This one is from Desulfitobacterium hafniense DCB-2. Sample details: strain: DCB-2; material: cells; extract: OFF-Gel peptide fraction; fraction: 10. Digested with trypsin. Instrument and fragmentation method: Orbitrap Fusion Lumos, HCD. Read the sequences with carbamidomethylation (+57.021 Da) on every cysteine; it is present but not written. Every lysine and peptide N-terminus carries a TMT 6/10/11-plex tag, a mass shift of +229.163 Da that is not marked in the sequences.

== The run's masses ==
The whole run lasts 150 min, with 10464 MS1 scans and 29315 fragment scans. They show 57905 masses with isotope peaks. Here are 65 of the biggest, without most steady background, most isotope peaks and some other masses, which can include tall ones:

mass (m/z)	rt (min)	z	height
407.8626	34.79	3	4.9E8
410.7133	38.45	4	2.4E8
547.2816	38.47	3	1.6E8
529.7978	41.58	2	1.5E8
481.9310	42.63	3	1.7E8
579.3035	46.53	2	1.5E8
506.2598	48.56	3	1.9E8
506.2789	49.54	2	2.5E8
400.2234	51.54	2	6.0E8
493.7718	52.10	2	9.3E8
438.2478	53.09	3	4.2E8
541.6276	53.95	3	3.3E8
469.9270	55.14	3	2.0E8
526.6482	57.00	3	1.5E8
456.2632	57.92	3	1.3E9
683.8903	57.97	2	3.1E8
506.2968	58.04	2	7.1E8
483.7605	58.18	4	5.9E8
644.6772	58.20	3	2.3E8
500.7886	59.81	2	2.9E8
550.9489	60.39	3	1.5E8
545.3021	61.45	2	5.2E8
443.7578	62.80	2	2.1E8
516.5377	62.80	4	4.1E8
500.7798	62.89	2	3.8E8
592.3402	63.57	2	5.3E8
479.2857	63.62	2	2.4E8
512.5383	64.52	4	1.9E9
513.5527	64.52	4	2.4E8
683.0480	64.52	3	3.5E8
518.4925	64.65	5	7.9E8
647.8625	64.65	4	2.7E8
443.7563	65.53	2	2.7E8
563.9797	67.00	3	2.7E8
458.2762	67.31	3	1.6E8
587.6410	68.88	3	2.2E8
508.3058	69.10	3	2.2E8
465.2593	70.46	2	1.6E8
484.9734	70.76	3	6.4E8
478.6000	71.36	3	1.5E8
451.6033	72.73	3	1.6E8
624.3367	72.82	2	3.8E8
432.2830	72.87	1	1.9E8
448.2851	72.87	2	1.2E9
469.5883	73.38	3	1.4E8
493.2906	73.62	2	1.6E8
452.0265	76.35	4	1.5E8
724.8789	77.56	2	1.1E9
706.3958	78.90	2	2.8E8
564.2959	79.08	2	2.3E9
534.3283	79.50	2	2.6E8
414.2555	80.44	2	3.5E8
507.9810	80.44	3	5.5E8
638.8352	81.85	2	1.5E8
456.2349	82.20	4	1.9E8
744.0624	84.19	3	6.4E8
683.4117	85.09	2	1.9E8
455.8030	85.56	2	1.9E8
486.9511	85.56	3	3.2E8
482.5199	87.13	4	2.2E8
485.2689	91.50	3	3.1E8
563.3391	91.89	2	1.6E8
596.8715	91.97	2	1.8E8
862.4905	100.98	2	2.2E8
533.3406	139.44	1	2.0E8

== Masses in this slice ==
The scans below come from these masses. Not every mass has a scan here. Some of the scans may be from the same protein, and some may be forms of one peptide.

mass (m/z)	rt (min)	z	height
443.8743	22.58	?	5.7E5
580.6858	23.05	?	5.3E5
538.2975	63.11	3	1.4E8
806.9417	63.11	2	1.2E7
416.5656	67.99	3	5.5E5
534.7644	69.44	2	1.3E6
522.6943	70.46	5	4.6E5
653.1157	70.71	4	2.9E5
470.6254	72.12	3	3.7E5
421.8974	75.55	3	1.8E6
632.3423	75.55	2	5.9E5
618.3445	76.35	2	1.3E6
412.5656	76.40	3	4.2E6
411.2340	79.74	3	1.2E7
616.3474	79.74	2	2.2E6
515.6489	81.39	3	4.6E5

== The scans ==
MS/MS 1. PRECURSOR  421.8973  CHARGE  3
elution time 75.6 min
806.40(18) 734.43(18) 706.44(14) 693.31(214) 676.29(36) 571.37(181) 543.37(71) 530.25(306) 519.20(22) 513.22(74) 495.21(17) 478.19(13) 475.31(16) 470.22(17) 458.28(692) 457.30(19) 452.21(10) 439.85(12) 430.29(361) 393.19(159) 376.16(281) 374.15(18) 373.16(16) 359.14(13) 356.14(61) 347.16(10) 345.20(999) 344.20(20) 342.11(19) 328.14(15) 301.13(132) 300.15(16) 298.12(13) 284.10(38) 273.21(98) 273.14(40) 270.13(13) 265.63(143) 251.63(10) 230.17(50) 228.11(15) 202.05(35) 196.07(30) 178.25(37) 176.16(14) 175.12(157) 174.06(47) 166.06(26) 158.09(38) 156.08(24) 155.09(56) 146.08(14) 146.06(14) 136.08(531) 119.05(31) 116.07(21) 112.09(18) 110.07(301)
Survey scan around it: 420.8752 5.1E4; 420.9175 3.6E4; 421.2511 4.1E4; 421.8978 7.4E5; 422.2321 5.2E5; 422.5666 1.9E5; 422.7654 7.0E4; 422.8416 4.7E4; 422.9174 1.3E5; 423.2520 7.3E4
Interpretation: DLIYHW[Dioxidation]R (confidence 0.90)
From: Type III pantothenate kinase (coaX, B8FZE5)
Fragment annotation: 175.12 = y1, 393.19 = y2, 530.25 = y3, 265.63 = y3²⁺, 693.31 = y4, 347.16 = y4²⁺, 806.40 = y5, 345.20 = b1, 458.28 = b2, 571.37 = b3, 734.43 = b4, 158.09 = y1-NH3, 376.16 = y2-NH3, 513.22 = y3-NH3, 676.29 = y4-NH3, 430.29 = a2, 543.37 = a3, 706.44 = a4, 273.14 = int YH-CO, 301.13 = int YH, 328.14 = int HW[Dioxidation]-CO, 356.14 = int HW[Dioxidation], 519.20 = int YHW[Dioxidation], 110.07 = immonium H, 112.09 = immonium R-NH3, 136.08 = immonium Y, 230.17 = whole tag

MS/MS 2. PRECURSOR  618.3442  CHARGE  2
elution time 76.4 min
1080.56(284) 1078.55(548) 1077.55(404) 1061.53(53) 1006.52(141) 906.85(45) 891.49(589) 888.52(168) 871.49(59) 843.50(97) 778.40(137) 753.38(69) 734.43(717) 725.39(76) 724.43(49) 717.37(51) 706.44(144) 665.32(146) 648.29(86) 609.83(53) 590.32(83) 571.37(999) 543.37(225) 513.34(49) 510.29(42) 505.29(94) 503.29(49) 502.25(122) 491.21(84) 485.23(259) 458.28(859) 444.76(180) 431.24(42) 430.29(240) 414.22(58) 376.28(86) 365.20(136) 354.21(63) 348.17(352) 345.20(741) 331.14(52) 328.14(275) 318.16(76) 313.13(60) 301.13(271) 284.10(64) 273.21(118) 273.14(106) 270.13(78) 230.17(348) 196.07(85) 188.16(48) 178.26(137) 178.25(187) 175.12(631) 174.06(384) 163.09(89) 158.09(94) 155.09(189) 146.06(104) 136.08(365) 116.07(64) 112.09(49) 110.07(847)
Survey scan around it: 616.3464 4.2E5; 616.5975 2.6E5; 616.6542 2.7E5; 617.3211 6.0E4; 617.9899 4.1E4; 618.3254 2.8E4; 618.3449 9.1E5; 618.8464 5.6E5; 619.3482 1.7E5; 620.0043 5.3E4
Relative to scan 1, this peptide measures about 28.00 Da lighter. Shared peaks include that scan's b1, b2, b3, b4 and y1. Shifted by that mass: that scan's y2 to 365.20, y3 to 502.25, y4 to 665.32, y5 to 778.40.
Interpretation: DLIYHW[Trp->Kynurenin]R (confidence 0.90)
From: Type III pantothenate kinase (coaX, B8FZE5)
Fragment annotation: 175.12 = y1, 365.20 = y2, 502.25 = y3, 665.32 = y4, 778.40 = y5, 891.49 = y6, 345.20 = b1, 458.28 = b2, 571.37 = b3, 734.43 = b4, 871.49 = b5, 158.09 = y1-NH3, 348.17 = y2-NH3, 485.23 = y3-NH3, 648.29 = y4-NH3, 430.29 = a2, 543.37 = a3, 706.44 = a4, 843.50 = a5, 609.83 = precursor-NH3²⁺, 273.14 = int YH-CO, 301.13 = int YH, 328.14 = int HW[Trp->Kynurenin], 414.22 = int IYH, 491.21 = int YHW[Trp->Kynurenin], 110.07 = immonium H, 112.09 = immonium R-NH3, 136.08 = immonium Y, 230.17 = whole tag

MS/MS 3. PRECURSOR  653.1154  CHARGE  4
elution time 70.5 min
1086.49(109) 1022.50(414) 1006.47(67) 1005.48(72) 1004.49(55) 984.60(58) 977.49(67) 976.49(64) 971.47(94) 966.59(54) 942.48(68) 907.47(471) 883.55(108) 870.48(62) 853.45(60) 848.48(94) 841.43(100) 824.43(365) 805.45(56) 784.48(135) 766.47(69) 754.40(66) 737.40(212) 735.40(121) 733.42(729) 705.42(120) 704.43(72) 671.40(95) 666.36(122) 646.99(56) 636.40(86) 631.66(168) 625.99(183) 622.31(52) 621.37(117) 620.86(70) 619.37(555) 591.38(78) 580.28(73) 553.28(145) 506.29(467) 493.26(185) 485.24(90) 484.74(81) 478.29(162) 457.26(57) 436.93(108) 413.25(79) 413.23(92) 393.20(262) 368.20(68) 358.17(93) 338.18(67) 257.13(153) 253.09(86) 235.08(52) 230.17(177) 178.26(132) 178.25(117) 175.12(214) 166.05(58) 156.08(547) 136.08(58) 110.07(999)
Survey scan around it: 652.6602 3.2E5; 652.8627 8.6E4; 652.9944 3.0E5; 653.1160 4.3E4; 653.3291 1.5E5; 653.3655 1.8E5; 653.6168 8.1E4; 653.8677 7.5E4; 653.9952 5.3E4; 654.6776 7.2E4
Interpretation: VGIHKEDAVM[Oxidation]LTSGAHNLSR (confidence 0.90)
From: Beta-lactamase domain protein (Dhaf_3607, B8FQT7)
Fragment annotation: 175.12 = y1, 754.40 = y7, 841.43 = y8, 942.48 = y9, 619.37 = b7²⁺, 413.25 = b7³⁺, 436.93 = b8³⁺, 704.43 = b9²⁺, 110.07 = immonium H, 230.17 = whole tag

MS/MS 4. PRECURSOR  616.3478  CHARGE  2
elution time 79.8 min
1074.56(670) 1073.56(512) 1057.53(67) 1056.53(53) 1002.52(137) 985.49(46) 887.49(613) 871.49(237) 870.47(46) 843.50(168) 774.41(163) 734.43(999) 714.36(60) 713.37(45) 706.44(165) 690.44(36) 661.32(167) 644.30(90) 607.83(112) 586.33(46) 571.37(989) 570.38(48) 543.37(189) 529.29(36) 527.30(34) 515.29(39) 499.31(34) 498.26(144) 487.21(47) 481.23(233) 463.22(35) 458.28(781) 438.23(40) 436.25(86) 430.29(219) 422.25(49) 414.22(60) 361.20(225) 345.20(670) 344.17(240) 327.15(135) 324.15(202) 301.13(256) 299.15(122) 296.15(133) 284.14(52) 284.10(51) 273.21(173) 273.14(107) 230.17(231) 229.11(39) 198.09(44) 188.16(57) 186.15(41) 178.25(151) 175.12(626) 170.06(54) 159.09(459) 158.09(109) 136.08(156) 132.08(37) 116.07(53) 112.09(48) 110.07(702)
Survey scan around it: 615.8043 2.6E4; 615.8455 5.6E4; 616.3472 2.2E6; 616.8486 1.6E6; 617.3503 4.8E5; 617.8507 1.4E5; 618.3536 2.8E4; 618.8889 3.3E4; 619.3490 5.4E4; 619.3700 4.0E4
Against scan 2, the neutral mass is about 3.99 Da lighter. Shared peaks include scan 2's b1, b2, b3, b4, b5 and y1. Shifted by that mass: that scan's y2 to 361.20, y3 to 498.26, y4 to 661.32, y5 to 774.41, y6 to 887.49.
Interpretation: DLIYHWR (confidence 0.99)
From: Type III pantothenate kinase (coaX, B8FZE5)
Fragment annotation: 175.12 = y1, 361.20 = y2, 498.26 = y3, 661.32 = y4, 774.41 = y5, 887.49 = y6, 345.20 = b1, 458.28 = b2, 571.37 = b3, 734.43 = b4, 871.49 = b5, 436.25 = b5²⁺, 529.29 = b6²⁺, 158.09 = y1-NH3, 344.17 = y2-NH3, 481.23 = y3-NH3, 644.30 = y4-NH3, 870.47 = y6-NH3, 430.29 = a2, 543.37 = a3, 706.44 = a4, 843.50 = a5, 607.83 = precursor-NH3²⁺, 273.14 = int YH-CO, 296.15 = int HW-CO, 301.13 = int YH, 324.15 = int HW, 414.22 = int IYH, 487.21 = int YHW, 527.30 = int LIYH, 110.07 = immonium H, 112.09 = immonium R-NH3, 136.08 = immonium Y, 159.09 = immonium W, 230.17 = whole tag

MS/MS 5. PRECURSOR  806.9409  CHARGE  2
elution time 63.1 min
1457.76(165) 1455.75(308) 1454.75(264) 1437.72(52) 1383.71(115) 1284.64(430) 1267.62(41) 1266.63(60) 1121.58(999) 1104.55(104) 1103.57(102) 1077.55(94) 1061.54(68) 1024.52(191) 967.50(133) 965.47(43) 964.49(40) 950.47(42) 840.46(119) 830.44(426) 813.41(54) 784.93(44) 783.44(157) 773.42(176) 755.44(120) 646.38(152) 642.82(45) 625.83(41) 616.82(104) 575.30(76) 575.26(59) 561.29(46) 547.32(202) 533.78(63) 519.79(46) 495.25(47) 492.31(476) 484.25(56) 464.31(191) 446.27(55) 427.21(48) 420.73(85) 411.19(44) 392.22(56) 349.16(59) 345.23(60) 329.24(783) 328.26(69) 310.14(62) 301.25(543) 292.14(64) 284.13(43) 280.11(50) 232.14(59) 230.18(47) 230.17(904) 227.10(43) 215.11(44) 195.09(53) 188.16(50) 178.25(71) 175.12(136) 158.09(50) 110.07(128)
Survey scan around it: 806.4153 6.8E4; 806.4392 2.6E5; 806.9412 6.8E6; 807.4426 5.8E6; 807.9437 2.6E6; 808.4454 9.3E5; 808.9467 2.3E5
Interpretation: VYPGHGPETTIGR (confidence 0.99)
From: Beta-lactamase domain protein (Dhaf_3607, B8FQT7)
Fragment annotation: 175.12 = y1, 232.14 = y2, 345.23 = y3, 446.27 = y4, 547.32 = y5, 773.42 = y7, 830.44 = y8, 967.50 = y9, 484.25 = y9²⁺, 1024.52 = y10, 1121.58 = y11, 561.29 = y11²⁺, 1284.64 = y12, 642.82 = y12²⁺, 329.24 = b1, 492.31 = b2, 646.38 = b4, 783.44 = b5, 840.46 = b6, 420.73 = b6²⁺, 533.78 = b8²⁺, 158.09 = y1-NH3, 215.11 = y2-NH3, 813.41 = y8-NH3, 950.47 = y9-NH3, 1103.57 = y11-H2O, 1104.55 = y11-NH3, 1266.63 = y12-H2O, 1267.62 = y12-NH3, 575.30 = b9-H2O²⁺, 625.83 = b10-H2O²⁺, 301.25 = a1, 464.31 = a2, 755.44 = a5, 195.09 = int GH, 227.10 = int PE, 284.13 = int GPE, 292.14 = int PGH, 349.16 = int PGHG, 575.26 = int PGHGPE, 110.07 = immonium H, 230.17 = whole tag

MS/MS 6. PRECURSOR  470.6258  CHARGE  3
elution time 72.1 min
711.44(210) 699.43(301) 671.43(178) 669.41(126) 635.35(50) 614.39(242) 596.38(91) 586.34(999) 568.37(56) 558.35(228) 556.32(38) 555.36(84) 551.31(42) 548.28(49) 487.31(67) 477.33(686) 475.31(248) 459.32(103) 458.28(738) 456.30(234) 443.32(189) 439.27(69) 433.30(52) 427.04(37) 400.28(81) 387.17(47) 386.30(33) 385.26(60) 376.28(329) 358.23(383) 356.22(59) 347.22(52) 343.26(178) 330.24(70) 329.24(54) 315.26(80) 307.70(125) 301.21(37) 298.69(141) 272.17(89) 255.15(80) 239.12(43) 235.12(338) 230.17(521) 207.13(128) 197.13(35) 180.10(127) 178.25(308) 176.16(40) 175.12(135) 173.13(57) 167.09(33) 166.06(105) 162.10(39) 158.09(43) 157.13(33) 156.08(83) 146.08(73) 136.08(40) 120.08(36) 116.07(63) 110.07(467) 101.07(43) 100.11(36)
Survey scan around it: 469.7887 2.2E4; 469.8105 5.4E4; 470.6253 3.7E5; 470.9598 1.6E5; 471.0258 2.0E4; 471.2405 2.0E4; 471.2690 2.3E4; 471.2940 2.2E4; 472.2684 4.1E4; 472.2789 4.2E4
Interpretation: LDQLPHTK (confidence 0.99)
From: Carbonic anhydrase (Dhaf_2660, B8FW74)
Fragment annotation: 376.28 = y1, 477.33 = y2, 614.39 = y3, 307.70 = y3²⁺, 711.44 = y4, 356.22 = y4²⁺, 343.26 = b1, 458.28 = b2, 586.34 = b3, 699.43 = b4, 459.32 = y2-H2O, 596.38 = y3-H2O, 298.69 = y3-H2O²⁺, 347.22 = y4-H2O²⁺, 315.26 = a1, 558.35 = a3, 671.43 = a4, 207.13 = int PH-CO, 235.12 = int PH, 239.12 = int HT, 101.07 = immonium Q, 110.07 = immonium H, 230.17 = whole tag

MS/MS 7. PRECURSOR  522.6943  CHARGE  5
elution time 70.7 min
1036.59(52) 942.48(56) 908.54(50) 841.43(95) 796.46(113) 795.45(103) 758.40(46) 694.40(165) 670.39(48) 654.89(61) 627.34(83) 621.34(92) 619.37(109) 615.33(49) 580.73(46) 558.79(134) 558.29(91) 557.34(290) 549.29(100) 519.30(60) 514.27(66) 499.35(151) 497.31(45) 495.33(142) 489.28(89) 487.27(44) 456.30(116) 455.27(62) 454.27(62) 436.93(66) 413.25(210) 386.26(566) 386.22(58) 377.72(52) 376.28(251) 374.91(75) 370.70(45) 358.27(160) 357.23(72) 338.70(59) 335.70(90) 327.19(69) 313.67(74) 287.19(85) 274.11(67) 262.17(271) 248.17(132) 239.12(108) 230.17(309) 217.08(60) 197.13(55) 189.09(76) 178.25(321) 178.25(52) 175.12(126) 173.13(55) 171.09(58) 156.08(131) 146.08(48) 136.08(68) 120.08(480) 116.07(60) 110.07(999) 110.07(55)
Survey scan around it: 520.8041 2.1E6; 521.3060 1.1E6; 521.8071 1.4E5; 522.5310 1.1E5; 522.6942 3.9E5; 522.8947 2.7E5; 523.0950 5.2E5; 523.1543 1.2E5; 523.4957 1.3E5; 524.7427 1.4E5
Same neutral mass as scan 3, at another charge and at about the same time. Recurring here: scan 3's b7²⁺, b7³⁺, b8³⁺, y1, y8 and y9.
Interpretation: VGIHKEDAVM[Oxidation]LTSGAHNLSR (confidence 0.99)
From: Beta-lactamase domain protein (Dhaf_3607, B8FQT7)
Fragment annotation: 175.12 = y1, 489.28 = y4, 313.67 = y5²⁺, 841.43 = y8, 942.48 = y9, 386.26 = b2, 499.35 = b3, 374.91 = b6³⁺, 619.37 = b7²⁺, 413.25 = b7³⁺, 654.89 = b8²⁺, 436.93 = b8³⁺, 357.23 = y3-H2O, 358.27 = a2, 110.07 = immonium H, 230.17 = whole tag

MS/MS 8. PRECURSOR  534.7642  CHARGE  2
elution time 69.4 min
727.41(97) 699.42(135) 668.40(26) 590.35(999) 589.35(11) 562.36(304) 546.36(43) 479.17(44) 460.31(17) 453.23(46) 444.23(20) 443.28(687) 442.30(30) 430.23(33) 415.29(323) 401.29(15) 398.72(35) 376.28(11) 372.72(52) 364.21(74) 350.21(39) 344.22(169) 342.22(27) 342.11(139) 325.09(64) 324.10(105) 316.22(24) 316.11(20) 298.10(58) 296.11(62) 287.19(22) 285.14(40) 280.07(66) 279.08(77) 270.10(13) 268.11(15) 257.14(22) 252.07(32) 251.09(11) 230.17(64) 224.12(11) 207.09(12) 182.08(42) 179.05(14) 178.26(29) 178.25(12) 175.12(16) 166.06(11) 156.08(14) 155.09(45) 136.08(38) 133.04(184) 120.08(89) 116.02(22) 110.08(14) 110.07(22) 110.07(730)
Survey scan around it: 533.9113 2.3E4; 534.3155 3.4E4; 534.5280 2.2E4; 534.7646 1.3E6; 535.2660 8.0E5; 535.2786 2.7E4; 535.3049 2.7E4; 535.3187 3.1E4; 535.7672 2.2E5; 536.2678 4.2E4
Interpretation: GGVFHCY (confidence 0.98)
From: Hydrolase, TatD family (Dhaf_0068, B8FY32)
Fragment annotation: 182.08 = y1, 342.11 = y2, 479.17 = y3, 287.19 = b1, 344.22 = b2, 443.28 = b3, 590.35 = b4, 727.41 = b5, 364.21 = b5²⁺, 444.23 = b6²⁺, 324.10 = y2-H2O, 316.22 = a2, 415.29 = a3, 562.36 = a4, 699.42 = a5, 257.14 = int FH-CO, 270.10 = int HC-CO, 285.14 = int FH, 298.10 = int HC, 110.07 = immonium H, 120.08 = immonium F, 133.04 = immonium C(cam), 136.08 = immonium Y, 230.17 = whole tag

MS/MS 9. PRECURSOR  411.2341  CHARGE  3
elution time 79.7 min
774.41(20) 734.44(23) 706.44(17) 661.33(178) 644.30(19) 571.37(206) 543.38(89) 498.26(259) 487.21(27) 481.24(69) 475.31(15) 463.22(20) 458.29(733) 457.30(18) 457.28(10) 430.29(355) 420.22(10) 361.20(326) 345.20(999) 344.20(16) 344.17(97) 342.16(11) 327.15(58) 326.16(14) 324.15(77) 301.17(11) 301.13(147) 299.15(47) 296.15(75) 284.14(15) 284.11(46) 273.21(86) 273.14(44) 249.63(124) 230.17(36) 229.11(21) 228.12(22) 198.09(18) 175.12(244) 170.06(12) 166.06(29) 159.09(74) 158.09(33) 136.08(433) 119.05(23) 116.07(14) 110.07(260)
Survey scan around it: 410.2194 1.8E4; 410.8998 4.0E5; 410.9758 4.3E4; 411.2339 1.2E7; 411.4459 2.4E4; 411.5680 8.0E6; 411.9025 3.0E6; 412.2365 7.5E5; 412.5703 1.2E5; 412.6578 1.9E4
The same neutral mass as scan 4, in a different charge state and at about the same time. Shared peaks include that scan's b2, b3, b4, y1, y2, y3, y4 and y5.
Interpretation: DLIYHWR (confidence 0.99)
From: Type III pantothenate kinase (coaX, B8FZE5)
Fragment annotation: 175.12 = y1, 361.20 = y2, 498.26 = y3, 249.63 = y3²⁺, 661.33 = y4, 774.41 = y5, 345.20 = b1, 458.29 = b2, 571.37 = b3, 734.44 = b4, 158.09 = y1-NH3, 344.17 = y2-NH3, 481.24 = y3-NH3, 644.30 = y4-NH3, 430.29 = a2, 543.38 = a3, 706.44 = a4, 273.14 = int YH-CO, 296.15 = int HW-CO, 301.13 = int YH, 324.15 = int HW, 487.21 = int YHW, 110.07 = immonium H, 136.08 = immonium Y, 159.09 = immonium W, 230.17 = whole tag

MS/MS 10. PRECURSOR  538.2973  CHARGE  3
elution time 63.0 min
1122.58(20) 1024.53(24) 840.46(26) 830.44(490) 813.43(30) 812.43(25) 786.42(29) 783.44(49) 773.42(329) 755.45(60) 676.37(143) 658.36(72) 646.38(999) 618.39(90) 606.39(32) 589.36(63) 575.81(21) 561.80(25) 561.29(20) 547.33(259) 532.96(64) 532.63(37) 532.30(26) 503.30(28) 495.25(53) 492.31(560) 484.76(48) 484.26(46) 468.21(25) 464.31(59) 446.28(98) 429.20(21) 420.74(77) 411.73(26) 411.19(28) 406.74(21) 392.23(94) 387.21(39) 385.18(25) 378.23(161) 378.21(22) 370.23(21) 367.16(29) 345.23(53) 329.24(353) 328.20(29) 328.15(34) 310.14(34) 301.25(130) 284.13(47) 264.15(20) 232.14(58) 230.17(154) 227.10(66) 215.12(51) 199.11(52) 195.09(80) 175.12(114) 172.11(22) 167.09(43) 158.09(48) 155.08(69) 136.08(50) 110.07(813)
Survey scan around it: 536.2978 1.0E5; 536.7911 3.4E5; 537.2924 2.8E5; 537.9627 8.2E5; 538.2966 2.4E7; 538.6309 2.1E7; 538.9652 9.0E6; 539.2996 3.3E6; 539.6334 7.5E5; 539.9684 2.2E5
The same neutral mass as scan 5, in a different charge state and at about the same time. Shared peaks include that scan's y3, y4, y5, y7, y8, y9²⁺, y10 and y11²⁺.
Interpretation: VYPGHGPETTIGR (confidence 0.99)
From: Beta-lactamase domain protein (Dhaf_3607, B8FQT7)
Fragment annotation: 175.12 = y1, 232.14 = y2, 345.23 = y3, 446.28 = y4, 547.33 = y5, 676.37 = y6, 773.42 = y7, 387.21 = y7²⁺, 830.44 = y8, 484.26 = y9²⁺, 1024.53 = y10, 561.29 = y11²⁺, 329.24 = b1, 492.31 = b2, 589.36 = b3, 646.38 = b4, 783.44 = b5, 392.23 = b5²⁺, 840.46 = b6, 420.74 = b6²⁺, 158.09 = y1-NH3, 215.12 = y2-NH3, 328.20 = y3-NH3, 658.36 = y6-H2O, 378.21 = y7-H2O²⁺, 812.43 = y8-H2O, 813.43 = y8-NH3, 411.73 = b6-H2O²⁺, 301.25 = a1, 464.31 = a2, 618.39 = a4, 755.45 = a5, 532.30 = precursor-H2O³⁺, 155.08 = int PG, 167.09 = int GH-CO, 195.09 = int GH, 199.11 = int PE-CO, 227.10 = int PE, 284.13 = int GPE, 310.14 = int PET-H2O, 328.15 = int PET, 385.18 = int GPET, 429.20 = int PETT, 110.07 = immonium H, 136.08 = immonium Y, 230.17 = whole tag, 484.76 = y9²⁺ isotope, 532.63 = precursor-H2O³⁺ isotope, 532.96 = precursor-H2O³⁺ 2nd isotope, 561.80 = y11²⁺ isotope

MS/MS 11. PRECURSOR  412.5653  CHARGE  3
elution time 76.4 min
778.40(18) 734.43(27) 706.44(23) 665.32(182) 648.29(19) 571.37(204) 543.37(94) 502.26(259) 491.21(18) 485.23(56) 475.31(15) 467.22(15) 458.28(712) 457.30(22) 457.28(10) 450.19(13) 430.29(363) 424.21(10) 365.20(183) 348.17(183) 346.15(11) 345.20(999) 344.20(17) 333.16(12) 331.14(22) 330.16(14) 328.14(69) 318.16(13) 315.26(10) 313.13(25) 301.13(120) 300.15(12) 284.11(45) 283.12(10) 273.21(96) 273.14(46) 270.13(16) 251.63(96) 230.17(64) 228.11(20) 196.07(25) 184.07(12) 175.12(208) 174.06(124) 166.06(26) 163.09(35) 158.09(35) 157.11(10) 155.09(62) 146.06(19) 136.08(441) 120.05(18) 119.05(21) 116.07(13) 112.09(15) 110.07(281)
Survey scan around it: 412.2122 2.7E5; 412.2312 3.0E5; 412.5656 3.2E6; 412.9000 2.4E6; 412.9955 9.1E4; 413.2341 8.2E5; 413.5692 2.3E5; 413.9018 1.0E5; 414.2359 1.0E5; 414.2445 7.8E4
Same neutral mass as scan 2, at another charge and at about the same time. The peaks in common include that scan's b2, b3, b4, y1, y2, y3, y4 and y5.
Interpretation: DLIYHW[Trp->Kynurenin]R (confidence 0.90)
From: Type III pantothenate kinase (coaX, B8FZE5)
Fragment annotation: 175.12 = y1, 365.20 = y2, 502.26 = y3, 251.63 = y3²⁺, 665.32 = y4, 333.16 = y4²⁺, 778.40 = y5, 345.20 = b1, 458.28 = b2, 571.37 = b3, 734.43 = b4, 157.11 = y1-H2O, 158.09 = y1-NH3, 348.17 = y2-NH3, 485.23 = y3-NH3, 648.29 = y4-NH3, 430.29 = a2, 543.37 = a3, 706.44 = a4, 273.14 = int YH-CO, 300.15 = int HW[Trp->Kynurenin]-CO, 301.13 = int YH, 328.14 = int HW[Trp->Kynurenin], 491.21 = int YHW[Trp->Kynurenin], 110.07 = immonium H, 112.09 = immonium R-NH3, 136.08 = immonium Y, 230.17 = whole tag

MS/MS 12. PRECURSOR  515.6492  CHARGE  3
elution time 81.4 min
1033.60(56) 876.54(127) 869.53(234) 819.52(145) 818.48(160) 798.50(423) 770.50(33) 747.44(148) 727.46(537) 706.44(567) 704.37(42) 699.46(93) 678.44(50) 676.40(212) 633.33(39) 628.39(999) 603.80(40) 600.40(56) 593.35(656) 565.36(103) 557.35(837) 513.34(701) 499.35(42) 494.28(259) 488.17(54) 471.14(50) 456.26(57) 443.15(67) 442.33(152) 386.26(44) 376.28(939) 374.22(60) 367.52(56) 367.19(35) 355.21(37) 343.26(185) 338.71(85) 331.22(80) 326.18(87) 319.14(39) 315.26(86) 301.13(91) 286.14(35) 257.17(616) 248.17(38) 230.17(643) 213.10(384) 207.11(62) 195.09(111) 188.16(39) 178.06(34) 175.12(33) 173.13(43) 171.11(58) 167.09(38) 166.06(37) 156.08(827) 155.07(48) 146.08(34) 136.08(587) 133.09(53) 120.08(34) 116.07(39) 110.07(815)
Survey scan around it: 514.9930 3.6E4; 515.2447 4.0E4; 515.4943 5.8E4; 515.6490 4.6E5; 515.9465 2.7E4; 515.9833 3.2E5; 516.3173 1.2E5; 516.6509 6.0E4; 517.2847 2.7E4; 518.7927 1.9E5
Interpretation: IVN[Deamidated]AVAAYHK (confidence 0.99)
From: Type III pantothenate kinase (coaX, B8FZE5)
Fragment annotation: 376.28 = y1, 513.34 = y2, 257.17 = y2²⁺, 676.40 = y3, 338.71 = y3²⁺, 747.44 = y4, 374.22 = y4²⁺, 818.48 = y5, 343.26 = b1, 442.33 = b2, 557.35 = b3, 628.39 = b4, 727.46 = b5, 798.50 = b6, 869.53 = b7, 315.26 = a1, 600.40 = a4, 699.46 = a5, 770.50 = a6, 171.11 = int AV, 286.14 = int VN[Deamidated]A, 301.13 = int YH, 110.07 = immonium H, 136.08 = immonium Y, 230.17 = whole tag

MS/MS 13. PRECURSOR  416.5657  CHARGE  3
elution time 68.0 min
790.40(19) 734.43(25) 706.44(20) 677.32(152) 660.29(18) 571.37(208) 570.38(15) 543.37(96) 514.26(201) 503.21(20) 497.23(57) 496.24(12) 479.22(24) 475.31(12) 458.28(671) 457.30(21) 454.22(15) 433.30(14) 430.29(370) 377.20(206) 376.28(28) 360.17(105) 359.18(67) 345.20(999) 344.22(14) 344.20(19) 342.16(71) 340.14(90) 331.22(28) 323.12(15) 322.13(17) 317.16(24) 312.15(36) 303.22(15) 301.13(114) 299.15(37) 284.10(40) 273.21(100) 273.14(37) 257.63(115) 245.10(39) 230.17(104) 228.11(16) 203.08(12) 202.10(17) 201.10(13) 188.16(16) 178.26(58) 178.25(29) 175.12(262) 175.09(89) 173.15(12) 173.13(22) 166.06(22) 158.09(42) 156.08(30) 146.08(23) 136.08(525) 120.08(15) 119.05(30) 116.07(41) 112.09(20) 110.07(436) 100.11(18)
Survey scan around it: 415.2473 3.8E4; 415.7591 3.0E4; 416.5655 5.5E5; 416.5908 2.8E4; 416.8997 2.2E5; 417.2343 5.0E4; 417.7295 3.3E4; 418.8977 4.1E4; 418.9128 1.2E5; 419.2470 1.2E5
Compared with scan 4, this peptide measures about 15.99 Da heavier. The peaks in common include that scan's b1, b2, b3, b4 and y1. Moved by the same mass: scan 4's y2 to 377.20, y3 to 514.26, y4 to 677.32, y5 to 790.40.
Interpretation: DLIYHW[Oxidation]R (confidence 0.75)
From: Type III pantothenate kinase (coaX, B8FZE5), if the peptide is right
Fragment annotation: 175.12 = y1, 377.20 = y2, 514.26 = y3, 257.63 = y3²⁺, 677.32 = y4, 790.40 = y5, 345.20 = b1, 458.28 = b2, 571.37 = b3, 734.43 = b4, 158.09 = y1-NH3, 359.18 = y2-H2O, 360.17 = y2-NH3, 496.24 = y3-H2O, 497.23 = y3-NH3, 660.29 = y4-NH3, 430.29 = a2, 543.37 = a3, 706.44 = a4, 273.14 = int YH-CO, 301.13 = int YH, 312.15 = int HW[Oxidation]-CO, 340.14 = int HW[Oxidation], 503.21 = int YHW[Oxidation], 110.07 = immonium H, 112.09 = immonium R-NH3, 136.08 = immonium Y, 230.17 = whole tag

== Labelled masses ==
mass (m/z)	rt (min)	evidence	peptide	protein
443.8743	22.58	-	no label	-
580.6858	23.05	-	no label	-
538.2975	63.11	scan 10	VYPGHGPETTIGR	Beta-lactamase domain protein (B8FQT7)
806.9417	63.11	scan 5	VYPGHGPETTIGR	Beta-lactamase domain protein (B8FQT7)
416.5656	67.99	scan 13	DLIYHW[Oxidation]R (uncertain)	coaX, if the peptide is right
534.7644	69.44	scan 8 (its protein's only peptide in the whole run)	GGVFHCY	Hydrolase, TatD family (B8FY32) (rests on one peptide)
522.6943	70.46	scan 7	VGIHKEDAVM[Oxidation]LTSGAHNLSR	Beta-lactamase domain protein (B8FQT7)
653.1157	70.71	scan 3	VGIHKEDAVM[Oxidation]LTSGAHNLSR	Beta-lactamase domain protein (B8FQT7)
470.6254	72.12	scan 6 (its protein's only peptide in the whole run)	LDQLPHTK	Carbonic anhydrase (B8FW74) (rests on one peptide)
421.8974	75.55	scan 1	DLIYHW[Dioxidation]R	coaX
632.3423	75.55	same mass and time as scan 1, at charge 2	DLIYHW[Dioxidation]R	coaX
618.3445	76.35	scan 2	DLIYHW[Trp->Kynurenin]R	coaX
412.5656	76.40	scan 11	DLIYHW[Trp->Kynurenin]R	coaX
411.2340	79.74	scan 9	DLIYHWR	coaX
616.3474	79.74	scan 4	DLIYHWR	coaX
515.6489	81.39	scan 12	IVN[Deamidated]AVAAYHK	coaX

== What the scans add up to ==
- Scans 1, 2, 4, 9, 11 and 12: 2 peptides of Type III pantothenate kinase (coaX, B8FZE5). These scans cover residues 21-27 and 111-120 of its 258 residues. Scan 13 may belong here too.
- Scans 3, 5, 7 and 10: 2 peptides of Beta-lactamase domain protein (Dhaf_3607, B8FQT7). These scans cover residues 75-94 and 184-196 of its 205 residues.